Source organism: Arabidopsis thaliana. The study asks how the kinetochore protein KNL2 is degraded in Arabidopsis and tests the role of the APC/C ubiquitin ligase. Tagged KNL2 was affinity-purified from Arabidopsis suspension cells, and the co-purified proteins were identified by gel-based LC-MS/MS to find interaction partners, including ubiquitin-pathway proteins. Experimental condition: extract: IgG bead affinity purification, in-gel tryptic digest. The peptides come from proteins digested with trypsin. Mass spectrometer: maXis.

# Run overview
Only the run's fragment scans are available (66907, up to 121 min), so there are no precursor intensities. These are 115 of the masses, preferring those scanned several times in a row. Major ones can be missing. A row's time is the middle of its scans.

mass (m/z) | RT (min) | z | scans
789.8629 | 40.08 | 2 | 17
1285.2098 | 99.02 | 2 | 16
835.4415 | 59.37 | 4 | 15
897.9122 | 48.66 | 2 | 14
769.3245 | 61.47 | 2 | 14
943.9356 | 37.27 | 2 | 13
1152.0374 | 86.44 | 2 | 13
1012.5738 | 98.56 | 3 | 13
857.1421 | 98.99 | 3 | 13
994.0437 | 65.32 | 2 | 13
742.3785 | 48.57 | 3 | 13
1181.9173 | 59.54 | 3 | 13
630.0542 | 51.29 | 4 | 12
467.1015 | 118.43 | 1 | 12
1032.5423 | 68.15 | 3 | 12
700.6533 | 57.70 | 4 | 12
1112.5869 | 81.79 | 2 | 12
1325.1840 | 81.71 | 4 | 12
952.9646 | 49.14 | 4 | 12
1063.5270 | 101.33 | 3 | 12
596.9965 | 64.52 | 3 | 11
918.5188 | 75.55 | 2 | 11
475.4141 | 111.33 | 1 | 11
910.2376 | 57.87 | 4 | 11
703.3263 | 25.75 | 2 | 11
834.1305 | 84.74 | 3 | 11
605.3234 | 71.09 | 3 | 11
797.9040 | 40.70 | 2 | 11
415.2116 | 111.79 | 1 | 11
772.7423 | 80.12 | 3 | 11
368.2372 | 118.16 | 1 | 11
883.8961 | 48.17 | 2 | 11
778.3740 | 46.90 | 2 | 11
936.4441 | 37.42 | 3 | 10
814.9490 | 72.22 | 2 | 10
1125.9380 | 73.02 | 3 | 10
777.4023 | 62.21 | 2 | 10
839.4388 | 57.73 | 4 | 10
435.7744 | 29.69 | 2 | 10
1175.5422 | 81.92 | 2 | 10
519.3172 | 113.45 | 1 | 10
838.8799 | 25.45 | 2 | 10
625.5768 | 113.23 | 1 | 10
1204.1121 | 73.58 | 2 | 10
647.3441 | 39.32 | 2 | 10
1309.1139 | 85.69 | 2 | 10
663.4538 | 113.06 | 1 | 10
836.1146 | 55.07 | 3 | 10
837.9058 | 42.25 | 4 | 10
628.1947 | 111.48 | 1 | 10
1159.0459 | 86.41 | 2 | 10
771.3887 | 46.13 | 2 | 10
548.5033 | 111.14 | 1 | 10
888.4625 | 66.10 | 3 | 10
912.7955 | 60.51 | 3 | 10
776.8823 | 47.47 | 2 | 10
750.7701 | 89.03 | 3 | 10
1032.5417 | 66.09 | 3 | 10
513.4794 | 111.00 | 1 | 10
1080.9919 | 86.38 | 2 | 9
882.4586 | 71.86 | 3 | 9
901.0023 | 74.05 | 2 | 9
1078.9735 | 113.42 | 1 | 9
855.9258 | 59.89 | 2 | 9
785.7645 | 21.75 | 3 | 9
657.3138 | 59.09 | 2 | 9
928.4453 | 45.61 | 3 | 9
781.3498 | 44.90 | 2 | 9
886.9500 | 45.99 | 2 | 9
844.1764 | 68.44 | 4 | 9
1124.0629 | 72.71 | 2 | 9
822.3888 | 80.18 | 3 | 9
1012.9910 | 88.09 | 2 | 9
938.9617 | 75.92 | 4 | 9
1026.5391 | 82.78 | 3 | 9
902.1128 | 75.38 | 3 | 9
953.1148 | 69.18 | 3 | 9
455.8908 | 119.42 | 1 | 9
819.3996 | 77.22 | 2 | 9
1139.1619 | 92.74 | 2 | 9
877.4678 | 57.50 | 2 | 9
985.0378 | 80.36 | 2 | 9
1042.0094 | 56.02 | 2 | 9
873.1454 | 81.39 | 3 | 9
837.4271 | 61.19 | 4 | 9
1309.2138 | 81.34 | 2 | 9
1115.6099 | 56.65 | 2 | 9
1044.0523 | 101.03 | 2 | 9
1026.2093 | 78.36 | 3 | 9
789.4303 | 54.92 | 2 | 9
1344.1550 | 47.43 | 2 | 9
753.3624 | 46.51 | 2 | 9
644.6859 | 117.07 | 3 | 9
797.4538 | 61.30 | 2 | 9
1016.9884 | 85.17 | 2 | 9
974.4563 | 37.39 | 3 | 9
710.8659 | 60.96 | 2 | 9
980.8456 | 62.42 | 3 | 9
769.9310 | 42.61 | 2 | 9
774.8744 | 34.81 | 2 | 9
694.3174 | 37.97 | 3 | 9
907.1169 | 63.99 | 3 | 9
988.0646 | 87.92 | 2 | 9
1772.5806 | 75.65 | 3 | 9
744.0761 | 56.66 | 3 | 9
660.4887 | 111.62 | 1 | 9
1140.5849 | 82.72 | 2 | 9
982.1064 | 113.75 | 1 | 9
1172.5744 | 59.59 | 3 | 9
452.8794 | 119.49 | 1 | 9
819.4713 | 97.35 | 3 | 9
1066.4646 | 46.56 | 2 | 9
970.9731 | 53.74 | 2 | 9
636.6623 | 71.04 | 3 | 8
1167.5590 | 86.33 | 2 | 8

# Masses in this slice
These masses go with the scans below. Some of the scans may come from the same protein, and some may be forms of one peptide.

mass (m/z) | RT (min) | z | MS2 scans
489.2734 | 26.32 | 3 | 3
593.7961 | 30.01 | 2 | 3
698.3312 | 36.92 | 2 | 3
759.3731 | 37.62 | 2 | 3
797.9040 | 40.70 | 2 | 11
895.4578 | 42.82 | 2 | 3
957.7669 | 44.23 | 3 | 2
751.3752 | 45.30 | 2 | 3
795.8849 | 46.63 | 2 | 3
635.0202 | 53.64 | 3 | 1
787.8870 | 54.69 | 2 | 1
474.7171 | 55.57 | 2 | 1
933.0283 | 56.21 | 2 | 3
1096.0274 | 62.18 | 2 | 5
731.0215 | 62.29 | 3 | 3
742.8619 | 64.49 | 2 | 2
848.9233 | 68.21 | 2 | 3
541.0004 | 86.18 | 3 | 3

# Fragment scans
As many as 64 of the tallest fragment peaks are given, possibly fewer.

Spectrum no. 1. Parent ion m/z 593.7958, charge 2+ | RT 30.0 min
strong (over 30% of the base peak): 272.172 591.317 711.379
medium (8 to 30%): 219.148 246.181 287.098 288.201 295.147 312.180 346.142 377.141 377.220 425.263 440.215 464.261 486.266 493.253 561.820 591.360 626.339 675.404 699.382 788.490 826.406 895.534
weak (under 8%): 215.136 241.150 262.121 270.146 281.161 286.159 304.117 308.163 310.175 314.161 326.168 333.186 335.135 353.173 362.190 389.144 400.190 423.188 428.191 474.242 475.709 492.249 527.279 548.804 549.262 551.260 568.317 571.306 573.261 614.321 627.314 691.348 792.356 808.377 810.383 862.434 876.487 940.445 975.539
Proposed peptides:
- VFNDPQVDPR (firm, 99%)
Peaks accounted for: 219.148 -> a2, 272.172 -> y2, 333.186 -> a3, 377.141 -> internal-FND, 440.215 -> internal-DPQV, 486.266 -> y4, 573.261 -> b5, 614.321 -> y5, 711.379 -> y6, 826.406 -> y7, 940.445 -> y8

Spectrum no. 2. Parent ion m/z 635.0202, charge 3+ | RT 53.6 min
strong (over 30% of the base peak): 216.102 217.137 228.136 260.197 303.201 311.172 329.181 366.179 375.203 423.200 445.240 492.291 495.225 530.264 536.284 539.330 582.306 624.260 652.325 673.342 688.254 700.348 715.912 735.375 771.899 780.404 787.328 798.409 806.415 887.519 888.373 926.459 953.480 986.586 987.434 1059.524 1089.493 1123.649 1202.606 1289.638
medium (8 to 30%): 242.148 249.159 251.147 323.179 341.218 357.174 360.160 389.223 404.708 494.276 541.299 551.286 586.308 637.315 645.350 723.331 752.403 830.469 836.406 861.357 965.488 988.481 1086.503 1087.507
Proposed peptides:
- MIDLHGLHVSEALQVLK (good, 90%)
Peaks accounted for: 217.137 -> a2, 260.197 -> y2, 360.160 -> b3, 652.325 -> b12 2+, 715.912 -> y13 2+, 780.404 -> b7, 887.519 -> y8, 986.586 -> y9, 1123.649 -> y10

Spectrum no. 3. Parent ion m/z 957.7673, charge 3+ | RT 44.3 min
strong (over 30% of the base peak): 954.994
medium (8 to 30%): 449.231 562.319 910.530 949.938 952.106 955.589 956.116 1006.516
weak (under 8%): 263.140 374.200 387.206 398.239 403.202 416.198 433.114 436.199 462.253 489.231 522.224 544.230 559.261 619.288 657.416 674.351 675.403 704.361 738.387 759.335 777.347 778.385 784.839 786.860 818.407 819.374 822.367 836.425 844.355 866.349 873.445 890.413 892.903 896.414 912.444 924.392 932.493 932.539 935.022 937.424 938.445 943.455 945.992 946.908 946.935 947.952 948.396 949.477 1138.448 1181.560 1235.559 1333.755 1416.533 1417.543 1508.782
Proposed peptides:
- FPSASGGYGFSDQTGLASHNAN(+0.98)GNSLADK (speculative, 30%)
Peaks accounted for: 403.202 -> b4, 704.361 -> y7, 819.374 -> y8, 890.413 -> y9, 952.106 -> prec-NH3 3+

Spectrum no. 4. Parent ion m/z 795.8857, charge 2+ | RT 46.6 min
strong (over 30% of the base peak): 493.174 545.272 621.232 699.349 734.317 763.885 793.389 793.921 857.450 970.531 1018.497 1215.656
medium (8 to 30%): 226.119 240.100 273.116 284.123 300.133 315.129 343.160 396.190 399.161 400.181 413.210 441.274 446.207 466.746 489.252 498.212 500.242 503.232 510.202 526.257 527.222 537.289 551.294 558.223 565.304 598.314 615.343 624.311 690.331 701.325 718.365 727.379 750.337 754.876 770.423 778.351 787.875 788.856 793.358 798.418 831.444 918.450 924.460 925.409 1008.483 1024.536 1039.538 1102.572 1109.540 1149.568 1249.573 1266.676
Proposed peptides:
- (-17.03)-QSFM(+15.99)QLSPKPWDK (good, 90%)
Peaks accounted for: 493.174 -> b4, 510.202 -> internal-SFM(+15.99)Q, 545.272 -> y4, 621.232 -> b5, 624.311 -> internal-PKPWD, 734.317 -> b6, 763.885 -> prec-CH4SO 2+, 770.423 -> y6, 857.450 -> y7, 970.531 -> y8

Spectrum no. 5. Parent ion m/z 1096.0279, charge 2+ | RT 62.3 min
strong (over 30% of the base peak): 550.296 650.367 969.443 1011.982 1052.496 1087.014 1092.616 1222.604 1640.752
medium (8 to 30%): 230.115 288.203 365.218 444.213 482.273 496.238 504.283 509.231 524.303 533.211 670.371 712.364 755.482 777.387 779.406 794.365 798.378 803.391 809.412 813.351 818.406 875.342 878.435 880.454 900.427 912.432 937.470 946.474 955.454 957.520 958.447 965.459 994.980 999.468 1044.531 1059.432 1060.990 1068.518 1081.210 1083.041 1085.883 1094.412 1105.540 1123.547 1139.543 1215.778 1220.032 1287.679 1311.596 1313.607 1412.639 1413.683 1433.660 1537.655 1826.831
Proposed peptides:
- PAPVWVETGDAVGNMYSELR (firm, 99%)
Peaks accounted for: 288.203 -> y2, 365.218 -> b4, 482.273 -> internal-PVWV, 504.283 -> y4, 650.367 -> b6, 712.364 -> internal-PVWVET, 779.406 -> b7, 798.378 -> y6, 880.454 -> b8, 912.432 -> y7, 937.470 -> b9, 969.443 -> y8, 1011.982 -> y18 2+, 1052.496 -> b10, 1068.518 -> y9, 1087.014 -> prec-H2O 2+, 1105.540 -> b11-H2O, 1123.547 -> b11, 1139.543 -> y10, 1222.604 -> b12, 1311.596 -> y12, 1412.639 -> y13, 1640.752 -> y15, 1826.831 -> y16

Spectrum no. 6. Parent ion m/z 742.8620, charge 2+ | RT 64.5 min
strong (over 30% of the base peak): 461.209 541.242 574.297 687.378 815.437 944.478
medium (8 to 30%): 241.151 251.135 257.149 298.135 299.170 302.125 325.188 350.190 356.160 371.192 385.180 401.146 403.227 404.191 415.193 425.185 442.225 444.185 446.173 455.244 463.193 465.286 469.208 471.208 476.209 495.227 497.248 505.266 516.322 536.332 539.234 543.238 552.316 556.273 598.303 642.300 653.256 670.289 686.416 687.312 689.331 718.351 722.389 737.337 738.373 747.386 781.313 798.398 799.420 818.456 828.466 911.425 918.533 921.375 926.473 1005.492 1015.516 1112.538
Proposed peptides:
- (-17.03)-QIMNAEQLLGNDR (firm, 99%)
Peaks accounted for: 356.160 -> b3, 371.192 -> internal-EQL, 404.191 -> y3, 444.185 -> y4-NH3, 446.173 -> internal-MNAE, 461.209 -> y4, 541.242 -> b5, 556.273 -> y5-H2O, 574.297 -> y5, 653.256 -> b6-NH3, 670.289 -> b6, 687.378 -> y6, 781.313 -> b7-NH3, 798.398 -> y7-NH3, 815.437 -> y7, 911.425 -> b8, 926.473 -> y8-H2O, 944.478 -> y8, 1015.516 -> y9, 1112.538 -> y10-NH3

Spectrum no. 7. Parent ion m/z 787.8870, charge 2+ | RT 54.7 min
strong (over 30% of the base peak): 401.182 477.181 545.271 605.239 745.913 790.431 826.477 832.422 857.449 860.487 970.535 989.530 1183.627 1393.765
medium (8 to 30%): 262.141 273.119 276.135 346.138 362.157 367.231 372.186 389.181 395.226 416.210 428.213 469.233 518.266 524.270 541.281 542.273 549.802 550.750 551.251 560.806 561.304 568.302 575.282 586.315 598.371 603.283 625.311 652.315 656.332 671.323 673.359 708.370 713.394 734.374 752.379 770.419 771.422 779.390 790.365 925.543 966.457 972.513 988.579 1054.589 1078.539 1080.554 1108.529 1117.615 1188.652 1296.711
Compared with scan 4, the neutral mass is about 16.00 Da lighter. Shared peaks include scan 4's y4, y6, y7 and y8. Moved by the same mass: scan 4's b4 to 477.181, b5 to 605.239.
Proposed peptides:
- (-17.03)-QSFMQLSPKPWDK (firm, 99%)
Peaks accounted for: 262.141 -> y2, 346.138 -> b3, 477.181 -> b4, 541.281 -> y9-NH3 2+, 545.271 -> y4, 549.802 -> y9 2+, 605.239 -> b5, 656.332 -> y5-NH3, 673.359 -> y5, 770.419 -> y6, 857.449 -> y7, 970.535 -> y8
Probable second peptide in the scan: SLGNTLEPFELVQK (2+, m/z 787.92): 372.186 -> b4, 586.315 -> b6, 860.487 -> y7, 989.530 -> y8

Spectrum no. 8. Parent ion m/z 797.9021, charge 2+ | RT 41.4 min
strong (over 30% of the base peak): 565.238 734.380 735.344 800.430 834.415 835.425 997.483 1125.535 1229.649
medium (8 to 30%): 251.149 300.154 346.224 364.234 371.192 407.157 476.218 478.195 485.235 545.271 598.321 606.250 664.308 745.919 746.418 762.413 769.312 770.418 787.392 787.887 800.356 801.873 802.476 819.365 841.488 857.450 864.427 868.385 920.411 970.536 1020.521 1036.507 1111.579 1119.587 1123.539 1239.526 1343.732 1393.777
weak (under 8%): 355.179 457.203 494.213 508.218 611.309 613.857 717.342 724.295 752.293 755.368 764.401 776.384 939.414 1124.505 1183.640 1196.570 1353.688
Proposed peptides:
- QSFMQLSPKPWDK via the M+3 peak (firm, 98%)
Peaks accounted for: 494.213 -> b4, 545.271 -> y4, 717.342 -> b6-H2O, 735.344 -> b6, 770.418 -> y6, 787.392 -> prec-H2O 2+, 787.887 -> prec-NH3 2+, 857.450 -> y7, 970.536 -> y8, 1229.649 -> y10

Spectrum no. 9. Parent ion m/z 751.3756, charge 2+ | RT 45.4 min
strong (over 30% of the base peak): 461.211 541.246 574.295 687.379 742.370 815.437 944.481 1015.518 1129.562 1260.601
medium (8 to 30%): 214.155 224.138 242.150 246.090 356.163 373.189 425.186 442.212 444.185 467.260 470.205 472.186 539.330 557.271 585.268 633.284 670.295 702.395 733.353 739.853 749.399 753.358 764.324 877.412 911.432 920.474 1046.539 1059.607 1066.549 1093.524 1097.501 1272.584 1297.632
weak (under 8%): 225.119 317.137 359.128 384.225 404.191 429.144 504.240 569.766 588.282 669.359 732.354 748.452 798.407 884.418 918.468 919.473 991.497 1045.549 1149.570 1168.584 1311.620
Relative to scan 6, this peptide measures about 17.03 Da heavier. Recurring here: that scan's y3, y4, y5, y6, y7, y8 and y9. Moved by the same mass: scan 6's b3 to 373.189.
Proposed peptides:
- QIMNAEQLLGNDR (firm, 99%)
Peaks accounted for: 214.155 -> a2, 224.138 -> b2-H2O, 242.150 -> b2, 246.090 -> internal-MN, 356.163 -> b3-NH3, 373.189 -> b3, 404.191 -> y3, 444.185 -> y4-NH3, 461.211 -> y4, 470.205 -> b4-NH3, 541.246 -> b5-NH3, 557.271 -> y5-NH3, 574.295 -> y5, 687.379 -> y6, 742.370 -> prec-H2O 2+, 798.407 -> y7-NH3, 815.437 -> y7, 911.432 -> b8-NH3, 944.481 -> y8, 1015.518 -> y9, 1129.562 -> y10, 1260.601 -> y11

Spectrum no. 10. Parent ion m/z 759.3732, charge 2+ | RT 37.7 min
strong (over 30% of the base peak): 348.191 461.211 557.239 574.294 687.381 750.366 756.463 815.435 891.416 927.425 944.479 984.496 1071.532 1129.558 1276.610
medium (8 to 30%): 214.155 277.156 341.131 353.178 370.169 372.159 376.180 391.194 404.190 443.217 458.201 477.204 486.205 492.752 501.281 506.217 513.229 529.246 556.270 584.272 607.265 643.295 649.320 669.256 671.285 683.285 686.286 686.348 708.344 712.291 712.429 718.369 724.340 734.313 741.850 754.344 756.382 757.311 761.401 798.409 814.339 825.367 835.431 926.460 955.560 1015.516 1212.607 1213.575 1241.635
Relative to scan 9, the neutral mass is about 16.00 Da heavier. Recurring here: that scan's y3, y4, y5, y6, y7, y8, y9 and y10.
Proposed peptides:
- QIM(+15.99)NAEQLLGNDR (firm, 99%)
Peaks accounted for: 214.155 -> a2, 372.159 -> b3-NH3, 404.190 -> y3, 461.211 -> y4, 486.205 -> b4-NH3, 557.239 -> b5-NH3, 574.294 -> y5, 686.286 -> b6-NH3, 687.381 -> y6, 750.366 -> prec-H2O 2+, 798.409 -> y7-NH3, 814.339 -> b7-NH3, 815.435 -> y7, 926.460 -> y8-H2O, 927.425 -> b8-NH3, 944.479 -> y8, 1015.516 -> y9, 1129.558 -> y10

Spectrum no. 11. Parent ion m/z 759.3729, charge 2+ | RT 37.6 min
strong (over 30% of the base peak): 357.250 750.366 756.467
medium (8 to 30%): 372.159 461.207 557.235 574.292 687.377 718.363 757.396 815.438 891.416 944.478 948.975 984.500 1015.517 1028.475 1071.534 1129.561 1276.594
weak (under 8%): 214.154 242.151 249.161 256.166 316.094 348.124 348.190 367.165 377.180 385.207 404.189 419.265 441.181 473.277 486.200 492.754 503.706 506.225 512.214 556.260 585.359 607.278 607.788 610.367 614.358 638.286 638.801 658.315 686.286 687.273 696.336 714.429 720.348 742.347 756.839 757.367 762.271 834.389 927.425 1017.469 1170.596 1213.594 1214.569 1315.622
Same precursor as scan 10 and at about the same time. The peaks in common include that scan's y3, y4, y5, y6, y7, y8, y9 and y10.
Proposed peptides:
- QIM(+15.99)NAEQLLGNDR (firm, 99%)
Peaks accounted for: 214.154 -> a2, 242.151 -> b2, 372.159 -> b3-NH3, 404.189 -> y3, 461.207 -> y4, 486.200 -> b4-NH3, 556.260 -> b5-H2O, 557.235 -> b5-NH3, 574.292 -> y5, 638.801 -> y11 2+, 686.286 -> b6-NH3, 687.377 -> y6, 750.366 -> prec-H2O 2+, 815.438 -> y7, 927.425 -> b8-NH3, 944.478 -> y8, 1015.517 -> y9, 1129.561 -> y10, 1276.594 -> y11

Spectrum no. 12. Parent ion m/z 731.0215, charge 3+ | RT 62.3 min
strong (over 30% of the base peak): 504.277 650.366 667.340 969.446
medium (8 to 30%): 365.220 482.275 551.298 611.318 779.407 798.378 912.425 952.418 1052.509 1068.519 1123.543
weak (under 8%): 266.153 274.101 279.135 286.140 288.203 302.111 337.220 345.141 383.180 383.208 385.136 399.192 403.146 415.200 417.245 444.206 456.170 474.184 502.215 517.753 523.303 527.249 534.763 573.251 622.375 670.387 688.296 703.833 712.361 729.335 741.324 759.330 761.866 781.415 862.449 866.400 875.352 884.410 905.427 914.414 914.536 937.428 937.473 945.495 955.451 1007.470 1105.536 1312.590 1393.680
The same neutral mass as scan 5, in a different charge state and at about the same time. The peaks in common include that scan's b10, b11, y2, y4, y6, y7, y8 and y9.
Proposed peptides:
- PAPVWVETGDAVGNMYSELR (firm, 99%)
Peaks accounted for: 266.153 -> b3, 274.101 -> internal-TGD, 286.140 -> internal-DAV, 288.203 -> y2, 345.141 -> internal-TGDA, 365.220 -> b4, 383.208 -> internal-PVW, 403.146 -> internal-ETGD, 415.200 -> internal-WVE, 417.245 -> y3, 482.275 -> internal-PVWV, 504.277 -> y4, 523.303 -> a5, 534.763 -> y9 2+, 551.298 -> b5, 611.318 -> internal-PVWVE, 622.375 -> a6, 650.366 -> b6, 667.340 -> y5, 779.407 -> b7, 798.378 -> y6, 862.449 -> b8-H2O, 912.425 -> y7, 937.473 -> b9, 952.418 -> y8-NH3, 969.446 -> y8, 1052.509 -> b10, 1068.519 -> y9, 1105.536 -> b11-H2O, 1123.543 -> b11, 1393.680 -> b14

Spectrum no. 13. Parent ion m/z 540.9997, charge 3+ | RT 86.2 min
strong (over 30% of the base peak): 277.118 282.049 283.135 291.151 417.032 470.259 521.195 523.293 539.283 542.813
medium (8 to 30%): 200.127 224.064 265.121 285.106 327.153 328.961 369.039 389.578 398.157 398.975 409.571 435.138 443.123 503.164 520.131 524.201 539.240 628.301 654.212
Proposed peptides:
- LIGRPLLLSLWPDK (tentative, 40%)
Peaks accounted for: 542.813 -> y9 2+

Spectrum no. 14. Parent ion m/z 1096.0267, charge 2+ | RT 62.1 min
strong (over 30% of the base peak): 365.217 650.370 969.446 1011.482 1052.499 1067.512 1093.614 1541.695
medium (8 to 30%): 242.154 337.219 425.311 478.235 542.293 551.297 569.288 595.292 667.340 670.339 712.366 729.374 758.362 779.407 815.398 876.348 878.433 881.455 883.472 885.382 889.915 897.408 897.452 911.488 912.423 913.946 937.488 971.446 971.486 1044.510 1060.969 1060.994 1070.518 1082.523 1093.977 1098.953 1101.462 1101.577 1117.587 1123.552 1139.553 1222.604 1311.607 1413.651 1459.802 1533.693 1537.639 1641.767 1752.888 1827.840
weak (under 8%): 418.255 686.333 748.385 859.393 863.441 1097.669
Same precursor as scan 5 and at about the same time. Shared peaks include scan 5's b9, b10, b11, b12, y7, y8, y10 and y12.
Proposed peptides:
- PAPVWVETGDAVGNMYSELR (firm, 99%)
Peaks accounted for: 365.217 -> b4, 551.297 -> b5, 650.370 -> b6, 667.340 -> y5, 712.366 -> internal-PVWVET, 779.407 -> b7, 912.423 -> y7, 937.488 -> b9, 969.446 -> y8, 1052.499 -> b10, 1123.552 -> b11, 1139.553 -> y10, 1222.604 -> b12, 1311.607 -> y12, 1541.695 -> y14

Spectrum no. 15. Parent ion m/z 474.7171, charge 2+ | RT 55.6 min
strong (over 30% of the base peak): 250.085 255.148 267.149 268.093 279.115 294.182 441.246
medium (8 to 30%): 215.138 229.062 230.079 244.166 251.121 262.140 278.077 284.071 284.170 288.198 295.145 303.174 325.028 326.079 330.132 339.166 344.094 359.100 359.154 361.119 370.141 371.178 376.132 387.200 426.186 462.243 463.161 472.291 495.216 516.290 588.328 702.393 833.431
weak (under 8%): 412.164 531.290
Proposed peptides:
- DNMFFFK (good, 95%)
Peaks accounted for: 230.079 -> b2, 294.182 -> y2, 344.094 -> b3-NH3, 361.119 -> b3, 441.246 -> y3, 588.328 -> y4

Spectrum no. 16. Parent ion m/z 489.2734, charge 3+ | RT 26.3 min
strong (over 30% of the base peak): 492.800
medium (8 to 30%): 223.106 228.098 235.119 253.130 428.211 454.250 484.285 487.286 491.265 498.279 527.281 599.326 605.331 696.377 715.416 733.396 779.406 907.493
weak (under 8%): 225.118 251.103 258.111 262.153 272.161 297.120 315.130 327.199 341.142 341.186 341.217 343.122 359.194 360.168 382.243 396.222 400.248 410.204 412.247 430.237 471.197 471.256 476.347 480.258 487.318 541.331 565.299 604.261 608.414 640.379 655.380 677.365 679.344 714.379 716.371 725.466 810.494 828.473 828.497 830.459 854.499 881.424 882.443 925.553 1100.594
Proposed peptides:
- LSGTSIKPTTLNPH (fair, 75%)
Peaks accounted for: 235.119 -> y2-H2O, 253.130 -> y2, 341.186 -> b4-H2O, 359.194 -> b4, 428.211 -> b5-H2O, 454.250 -> y8 2+, 480.258 -> y4, 779.406 -> y7, 907.493 -> y8

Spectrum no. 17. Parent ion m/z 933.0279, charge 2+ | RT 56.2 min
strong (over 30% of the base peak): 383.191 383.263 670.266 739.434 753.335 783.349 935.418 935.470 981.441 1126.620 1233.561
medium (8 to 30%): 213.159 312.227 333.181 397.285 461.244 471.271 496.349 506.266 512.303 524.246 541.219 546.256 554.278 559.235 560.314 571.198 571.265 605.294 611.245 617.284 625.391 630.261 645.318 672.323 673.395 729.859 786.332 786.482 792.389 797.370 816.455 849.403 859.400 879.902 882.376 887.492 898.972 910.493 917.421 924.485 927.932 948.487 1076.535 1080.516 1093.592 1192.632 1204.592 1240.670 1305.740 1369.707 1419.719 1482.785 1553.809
Proposed peptides: no confident match

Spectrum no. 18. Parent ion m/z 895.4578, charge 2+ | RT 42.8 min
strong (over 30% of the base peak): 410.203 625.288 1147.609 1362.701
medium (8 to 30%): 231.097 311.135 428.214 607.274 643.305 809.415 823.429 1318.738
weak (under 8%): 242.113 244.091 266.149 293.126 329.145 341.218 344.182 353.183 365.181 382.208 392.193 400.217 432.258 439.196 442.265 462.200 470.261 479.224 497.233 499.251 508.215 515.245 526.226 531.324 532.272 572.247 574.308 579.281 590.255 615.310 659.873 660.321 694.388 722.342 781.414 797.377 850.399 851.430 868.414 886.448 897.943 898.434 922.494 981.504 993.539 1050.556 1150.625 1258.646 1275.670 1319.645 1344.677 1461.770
Proposed peptides:
- SGPSVSQPGAIDYVSAVR (firm, 99%)
Peaks accounted for: 242.113 -> b3, 311.135 -> b4-H2O, 329.145 -> b4, 400.217 -> a5, 410.203 -> b5-H2O, 428.214 -> b5, 432.258 -> y4, 497.233 -> b6-H2O, 499.251 -> internal-PSVSQ, 515.245 -> b6, 531.324 -> y5, 574.308 -> y11 2+, 615.310 -> a7, 625.288 -> b7-H2O, 643.305 -> b7, 694.388 -> y6, 722.342 -> b8-H2O, 797.377 -> b9, 809.415 -> y7, 823.429 -> y16 2+, 850.399 -> b10-H2O, 868.414 -> b10, 886.448 -> prec-H2O 2+, 922.494 -> y8, 981.504 -> b11, 993.539 -> y9, 1050.556 -> y10, 1147.609 -> y11, 1258.646 -> y12-NH3, 1275.670 -> y12, 1362.701 -> y13, 1461.770 -> y14

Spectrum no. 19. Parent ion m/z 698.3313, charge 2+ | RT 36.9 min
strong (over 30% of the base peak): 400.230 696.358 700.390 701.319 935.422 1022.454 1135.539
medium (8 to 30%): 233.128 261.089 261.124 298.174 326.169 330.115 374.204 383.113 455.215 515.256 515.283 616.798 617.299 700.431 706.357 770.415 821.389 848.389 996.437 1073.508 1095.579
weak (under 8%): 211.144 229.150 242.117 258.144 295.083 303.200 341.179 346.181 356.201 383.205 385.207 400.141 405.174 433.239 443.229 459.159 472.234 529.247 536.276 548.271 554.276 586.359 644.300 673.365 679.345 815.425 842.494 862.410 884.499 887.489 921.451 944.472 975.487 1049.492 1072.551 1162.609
Proposed peptides:
- YPISSFGEDPQR (firm, 99%)
Peaks accounted for: 211.144 -> internal-PI, 233.128 -> a2, 261.124 -> b2, 298.174 -> internal-PIS, 356.201 -> b3-H2O, 374.204 -> b3, 383.205 -> y3-NH3, 385.207 -> internal-PISS, 400.230 -> y3, 443.229 -> b4-H2O, 515.256 -> y4, 548.271 -> b5, 616.798 -> y11 2+, 617.299 -> y11 2+ isotope, 644.300 -> y5, 701.319 -> y6, 848.389 -> y7, 935.422 -> y8, 996.437 -> b9, 1022.454 -> y9, 1135.539 -> y10

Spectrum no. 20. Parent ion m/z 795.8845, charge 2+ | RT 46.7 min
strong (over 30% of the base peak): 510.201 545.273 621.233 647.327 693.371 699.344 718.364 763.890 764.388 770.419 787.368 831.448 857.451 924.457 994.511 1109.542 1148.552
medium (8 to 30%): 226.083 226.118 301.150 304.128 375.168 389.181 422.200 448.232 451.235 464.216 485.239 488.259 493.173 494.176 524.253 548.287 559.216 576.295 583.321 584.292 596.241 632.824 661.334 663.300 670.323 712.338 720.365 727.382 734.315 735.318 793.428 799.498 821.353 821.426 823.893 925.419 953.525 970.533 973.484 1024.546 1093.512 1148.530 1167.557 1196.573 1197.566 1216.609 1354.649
Same precursor as scan 4 and at about the same time. The peaks in common include scan 4's b4, b5, b6, y4, y6, y7 and y8.
Proposed peptides:
- (-17.03)-QSFM(+15.99)QLSPKPWDK (good, 90%)
Peaks accounted for: 493.173 -> b4, 510.201 -> internal-SFM(+15.99)Q, 545.273 -> y4, 621.233 -> b5, 670.323 -> b6-CH4SO, 734.315 -> b6, 763.890 -> prec-CH4SO 2+, 764.388 -> prec-CH4SO 2+ isotope, 770.419 -> y6, 787.368 -> prec-NH3 2+, 821.353 -> b7, 857.451 -> y7, 970.533 -> y8
Probable second peptide in the scan: SFSASDYIAAQC(+57.02)LR (2+, m/z 794.87): 448.232 -> y3, 576.295 -> y4, 647.327 -> y5, 718.364 -> y6, 831.448 -> y7, 994.511 -> y8, 1109.542 -> y9, 1196.573 -> y10, 1354.649 -> y12

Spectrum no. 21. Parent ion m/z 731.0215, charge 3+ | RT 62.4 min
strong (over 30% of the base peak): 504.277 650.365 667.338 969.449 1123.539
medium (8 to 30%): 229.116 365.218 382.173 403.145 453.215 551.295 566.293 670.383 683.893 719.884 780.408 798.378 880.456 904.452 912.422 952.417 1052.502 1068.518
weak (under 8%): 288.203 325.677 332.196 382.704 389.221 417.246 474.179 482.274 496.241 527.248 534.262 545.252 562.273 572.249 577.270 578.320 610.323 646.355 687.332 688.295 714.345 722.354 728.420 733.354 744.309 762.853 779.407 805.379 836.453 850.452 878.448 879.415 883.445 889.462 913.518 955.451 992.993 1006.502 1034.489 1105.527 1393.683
The same precursor as scan 12 and at about the same time. Shared peaks include scan 12's y2, y3, y4, y5, y6, y7, y8 and y9.
Proposed peptides:
- PAPVWVETGDAVGNMYSELR (firm, 99%)
Peaks accounted for: 229.116 -> internal-VE, 288.203 -> y2, 365.218 -> b4, 403.145 -> internal-ETGD, 417.246 -> y3, 482.274 -> internal-PVWV, 504.277 -> y4, 551.295 -> b5, 650.365 -> b6, 667.338 -> y5, 779.407 -> b7, 798.378 -> y6, 880.456 -> b8, 912.422 -> y7, 952.417 -> y8-NH3, 969.449 -> y8, 1034.489 -> b10-H2O, 1052.502 -> b10, 1068.518 -> y9, 1105.527 -> b11-H2O, 1123.539 -> b11, 1393.683 -> b14

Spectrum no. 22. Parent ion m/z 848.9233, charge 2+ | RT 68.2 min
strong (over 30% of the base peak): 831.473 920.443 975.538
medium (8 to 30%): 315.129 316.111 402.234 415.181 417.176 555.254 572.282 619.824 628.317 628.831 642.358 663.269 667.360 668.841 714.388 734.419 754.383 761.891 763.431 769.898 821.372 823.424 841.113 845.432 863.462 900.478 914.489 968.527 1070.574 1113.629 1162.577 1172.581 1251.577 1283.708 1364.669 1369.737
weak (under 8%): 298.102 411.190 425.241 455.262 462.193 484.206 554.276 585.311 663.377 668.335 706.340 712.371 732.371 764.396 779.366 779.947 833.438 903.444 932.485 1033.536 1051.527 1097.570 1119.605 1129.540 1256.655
Proposed peptides:
- AEDVSVAEAIHEIVASG (good, 90%)
Peaks accounted for: 298.102 -> b3-H2O, 316.111 -> b3, 415.181 -> b4, 484.206 -> b5-H2O, 712.371 -> y7, 732.371 -> b14 2+, 1251.577 -> b12, 1364.669 -> b13

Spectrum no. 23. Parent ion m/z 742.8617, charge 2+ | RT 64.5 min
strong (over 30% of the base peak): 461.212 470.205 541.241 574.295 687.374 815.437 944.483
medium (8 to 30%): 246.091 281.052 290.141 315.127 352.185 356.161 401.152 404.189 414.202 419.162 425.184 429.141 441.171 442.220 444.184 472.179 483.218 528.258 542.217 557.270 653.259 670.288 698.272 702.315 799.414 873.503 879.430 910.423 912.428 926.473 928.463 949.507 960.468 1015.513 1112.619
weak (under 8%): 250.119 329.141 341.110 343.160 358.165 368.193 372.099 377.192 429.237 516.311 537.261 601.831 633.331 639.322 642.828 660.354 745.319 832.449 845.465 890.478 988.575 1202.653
Same precursor as scan 6 and at about the same time. The peaks in common include that scan's b6, y3, y4, y5, y6, y7, y8 and y9.
Proposed peptides:
- (-17.03)-QIMNAEQLLGNDR (firm, 99%)
Peaks accounted for: 246.091 -> internal-MN, 290.141 -> y2, 315.127 -> internal-NAE, 356.161 -> b3, 404.189 -> y3, 444.184 -> y4-NH3, 461.212 -> y4, 470.205 -> b4, 541.241 -> b5, 557.270 -> y5-NH3, 574.295 -> y5, 653.259 -> b6-NH3, 670.288 -> b6, 687.374 -> y6, 815.437 -> y7, 926.473 -> y8-H2O, 944.483 -> y8, 1015.513 -> y9

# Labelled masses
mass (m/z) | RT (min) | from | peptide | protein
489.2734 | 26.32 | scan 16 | LSGTSIKPTTLNPH (uncertain) | CID7, if the peptide is right
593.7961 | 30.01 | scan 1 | VFNDPQVDPR | At4g34450
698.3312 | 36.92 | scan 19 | YPISSFGEDPQR | CID7
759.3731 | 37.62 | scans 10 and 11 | QIM(+15.99)NAEQLLGNDR | CID7
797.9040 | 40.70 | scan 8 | QSFMQLSPKPWDK via the M+3 peak | CID7
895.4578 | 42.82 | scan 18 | SGPSVSQPGAIDYVSAVR | CID7
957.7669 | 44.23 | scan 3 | FPSASGGYGFSDQTGLASHNAN(+0.98)GNSLADK (only a guess) | CID7, if the peptide is right
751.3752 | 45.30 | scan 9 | QIMNAEQLLGNDR | CID7
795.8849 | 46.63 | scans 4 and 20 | (-17.03)-QSFM(+15.99)QLSPKPWDK | CID7
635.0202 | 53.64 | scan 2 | MIDLHGLHVSEALQVLK | CID7
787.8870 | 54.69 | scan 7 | (-17.03)-QSFMQLSPKPWDK | CID7
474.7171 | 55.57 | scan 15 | DNMFFFK | CID7
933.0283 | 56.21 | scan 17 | unassigned | -
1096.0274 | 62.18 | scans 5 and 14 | PAPVWVETGDAVGNMYSELR | CID7
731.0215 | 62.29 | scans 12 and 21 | PAPVWVETGDAVGNMYSELR | CID7
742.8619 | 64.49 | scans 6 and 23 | (-17.03)-QIMNAEQLLGNDR | CID7
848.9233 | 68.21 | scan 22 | AEDVSVAEAIHEIVASG | At4g34450
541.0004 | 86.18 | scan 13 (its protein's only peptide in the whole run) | LIGRPLLLSLWPDK (only a guess) | VTT domain-containing protein (Q8L9W1), if the peptide is right (rests on one peptide)

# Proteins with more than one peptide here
- Scans 1 and 22: 2 peptides of Coatomer subunit gamma (At4g34450, Q0WW26). These scans cover residues 35-44 and 870-886 of its 886 residues.
- Scans 2, 4, 5, 6, 7, 8, 9, 10, 11, 12, 14, 15, 18, 19, 20, 21 and 23: 7 peptides of Polyadenylate-binding protein-interacting protein 7 (CID7, O64843). These scans cover residues 154-191, 317-341, 393-412 and 484-500 of its 567 residues. Scans 3 and 16 may belong here too.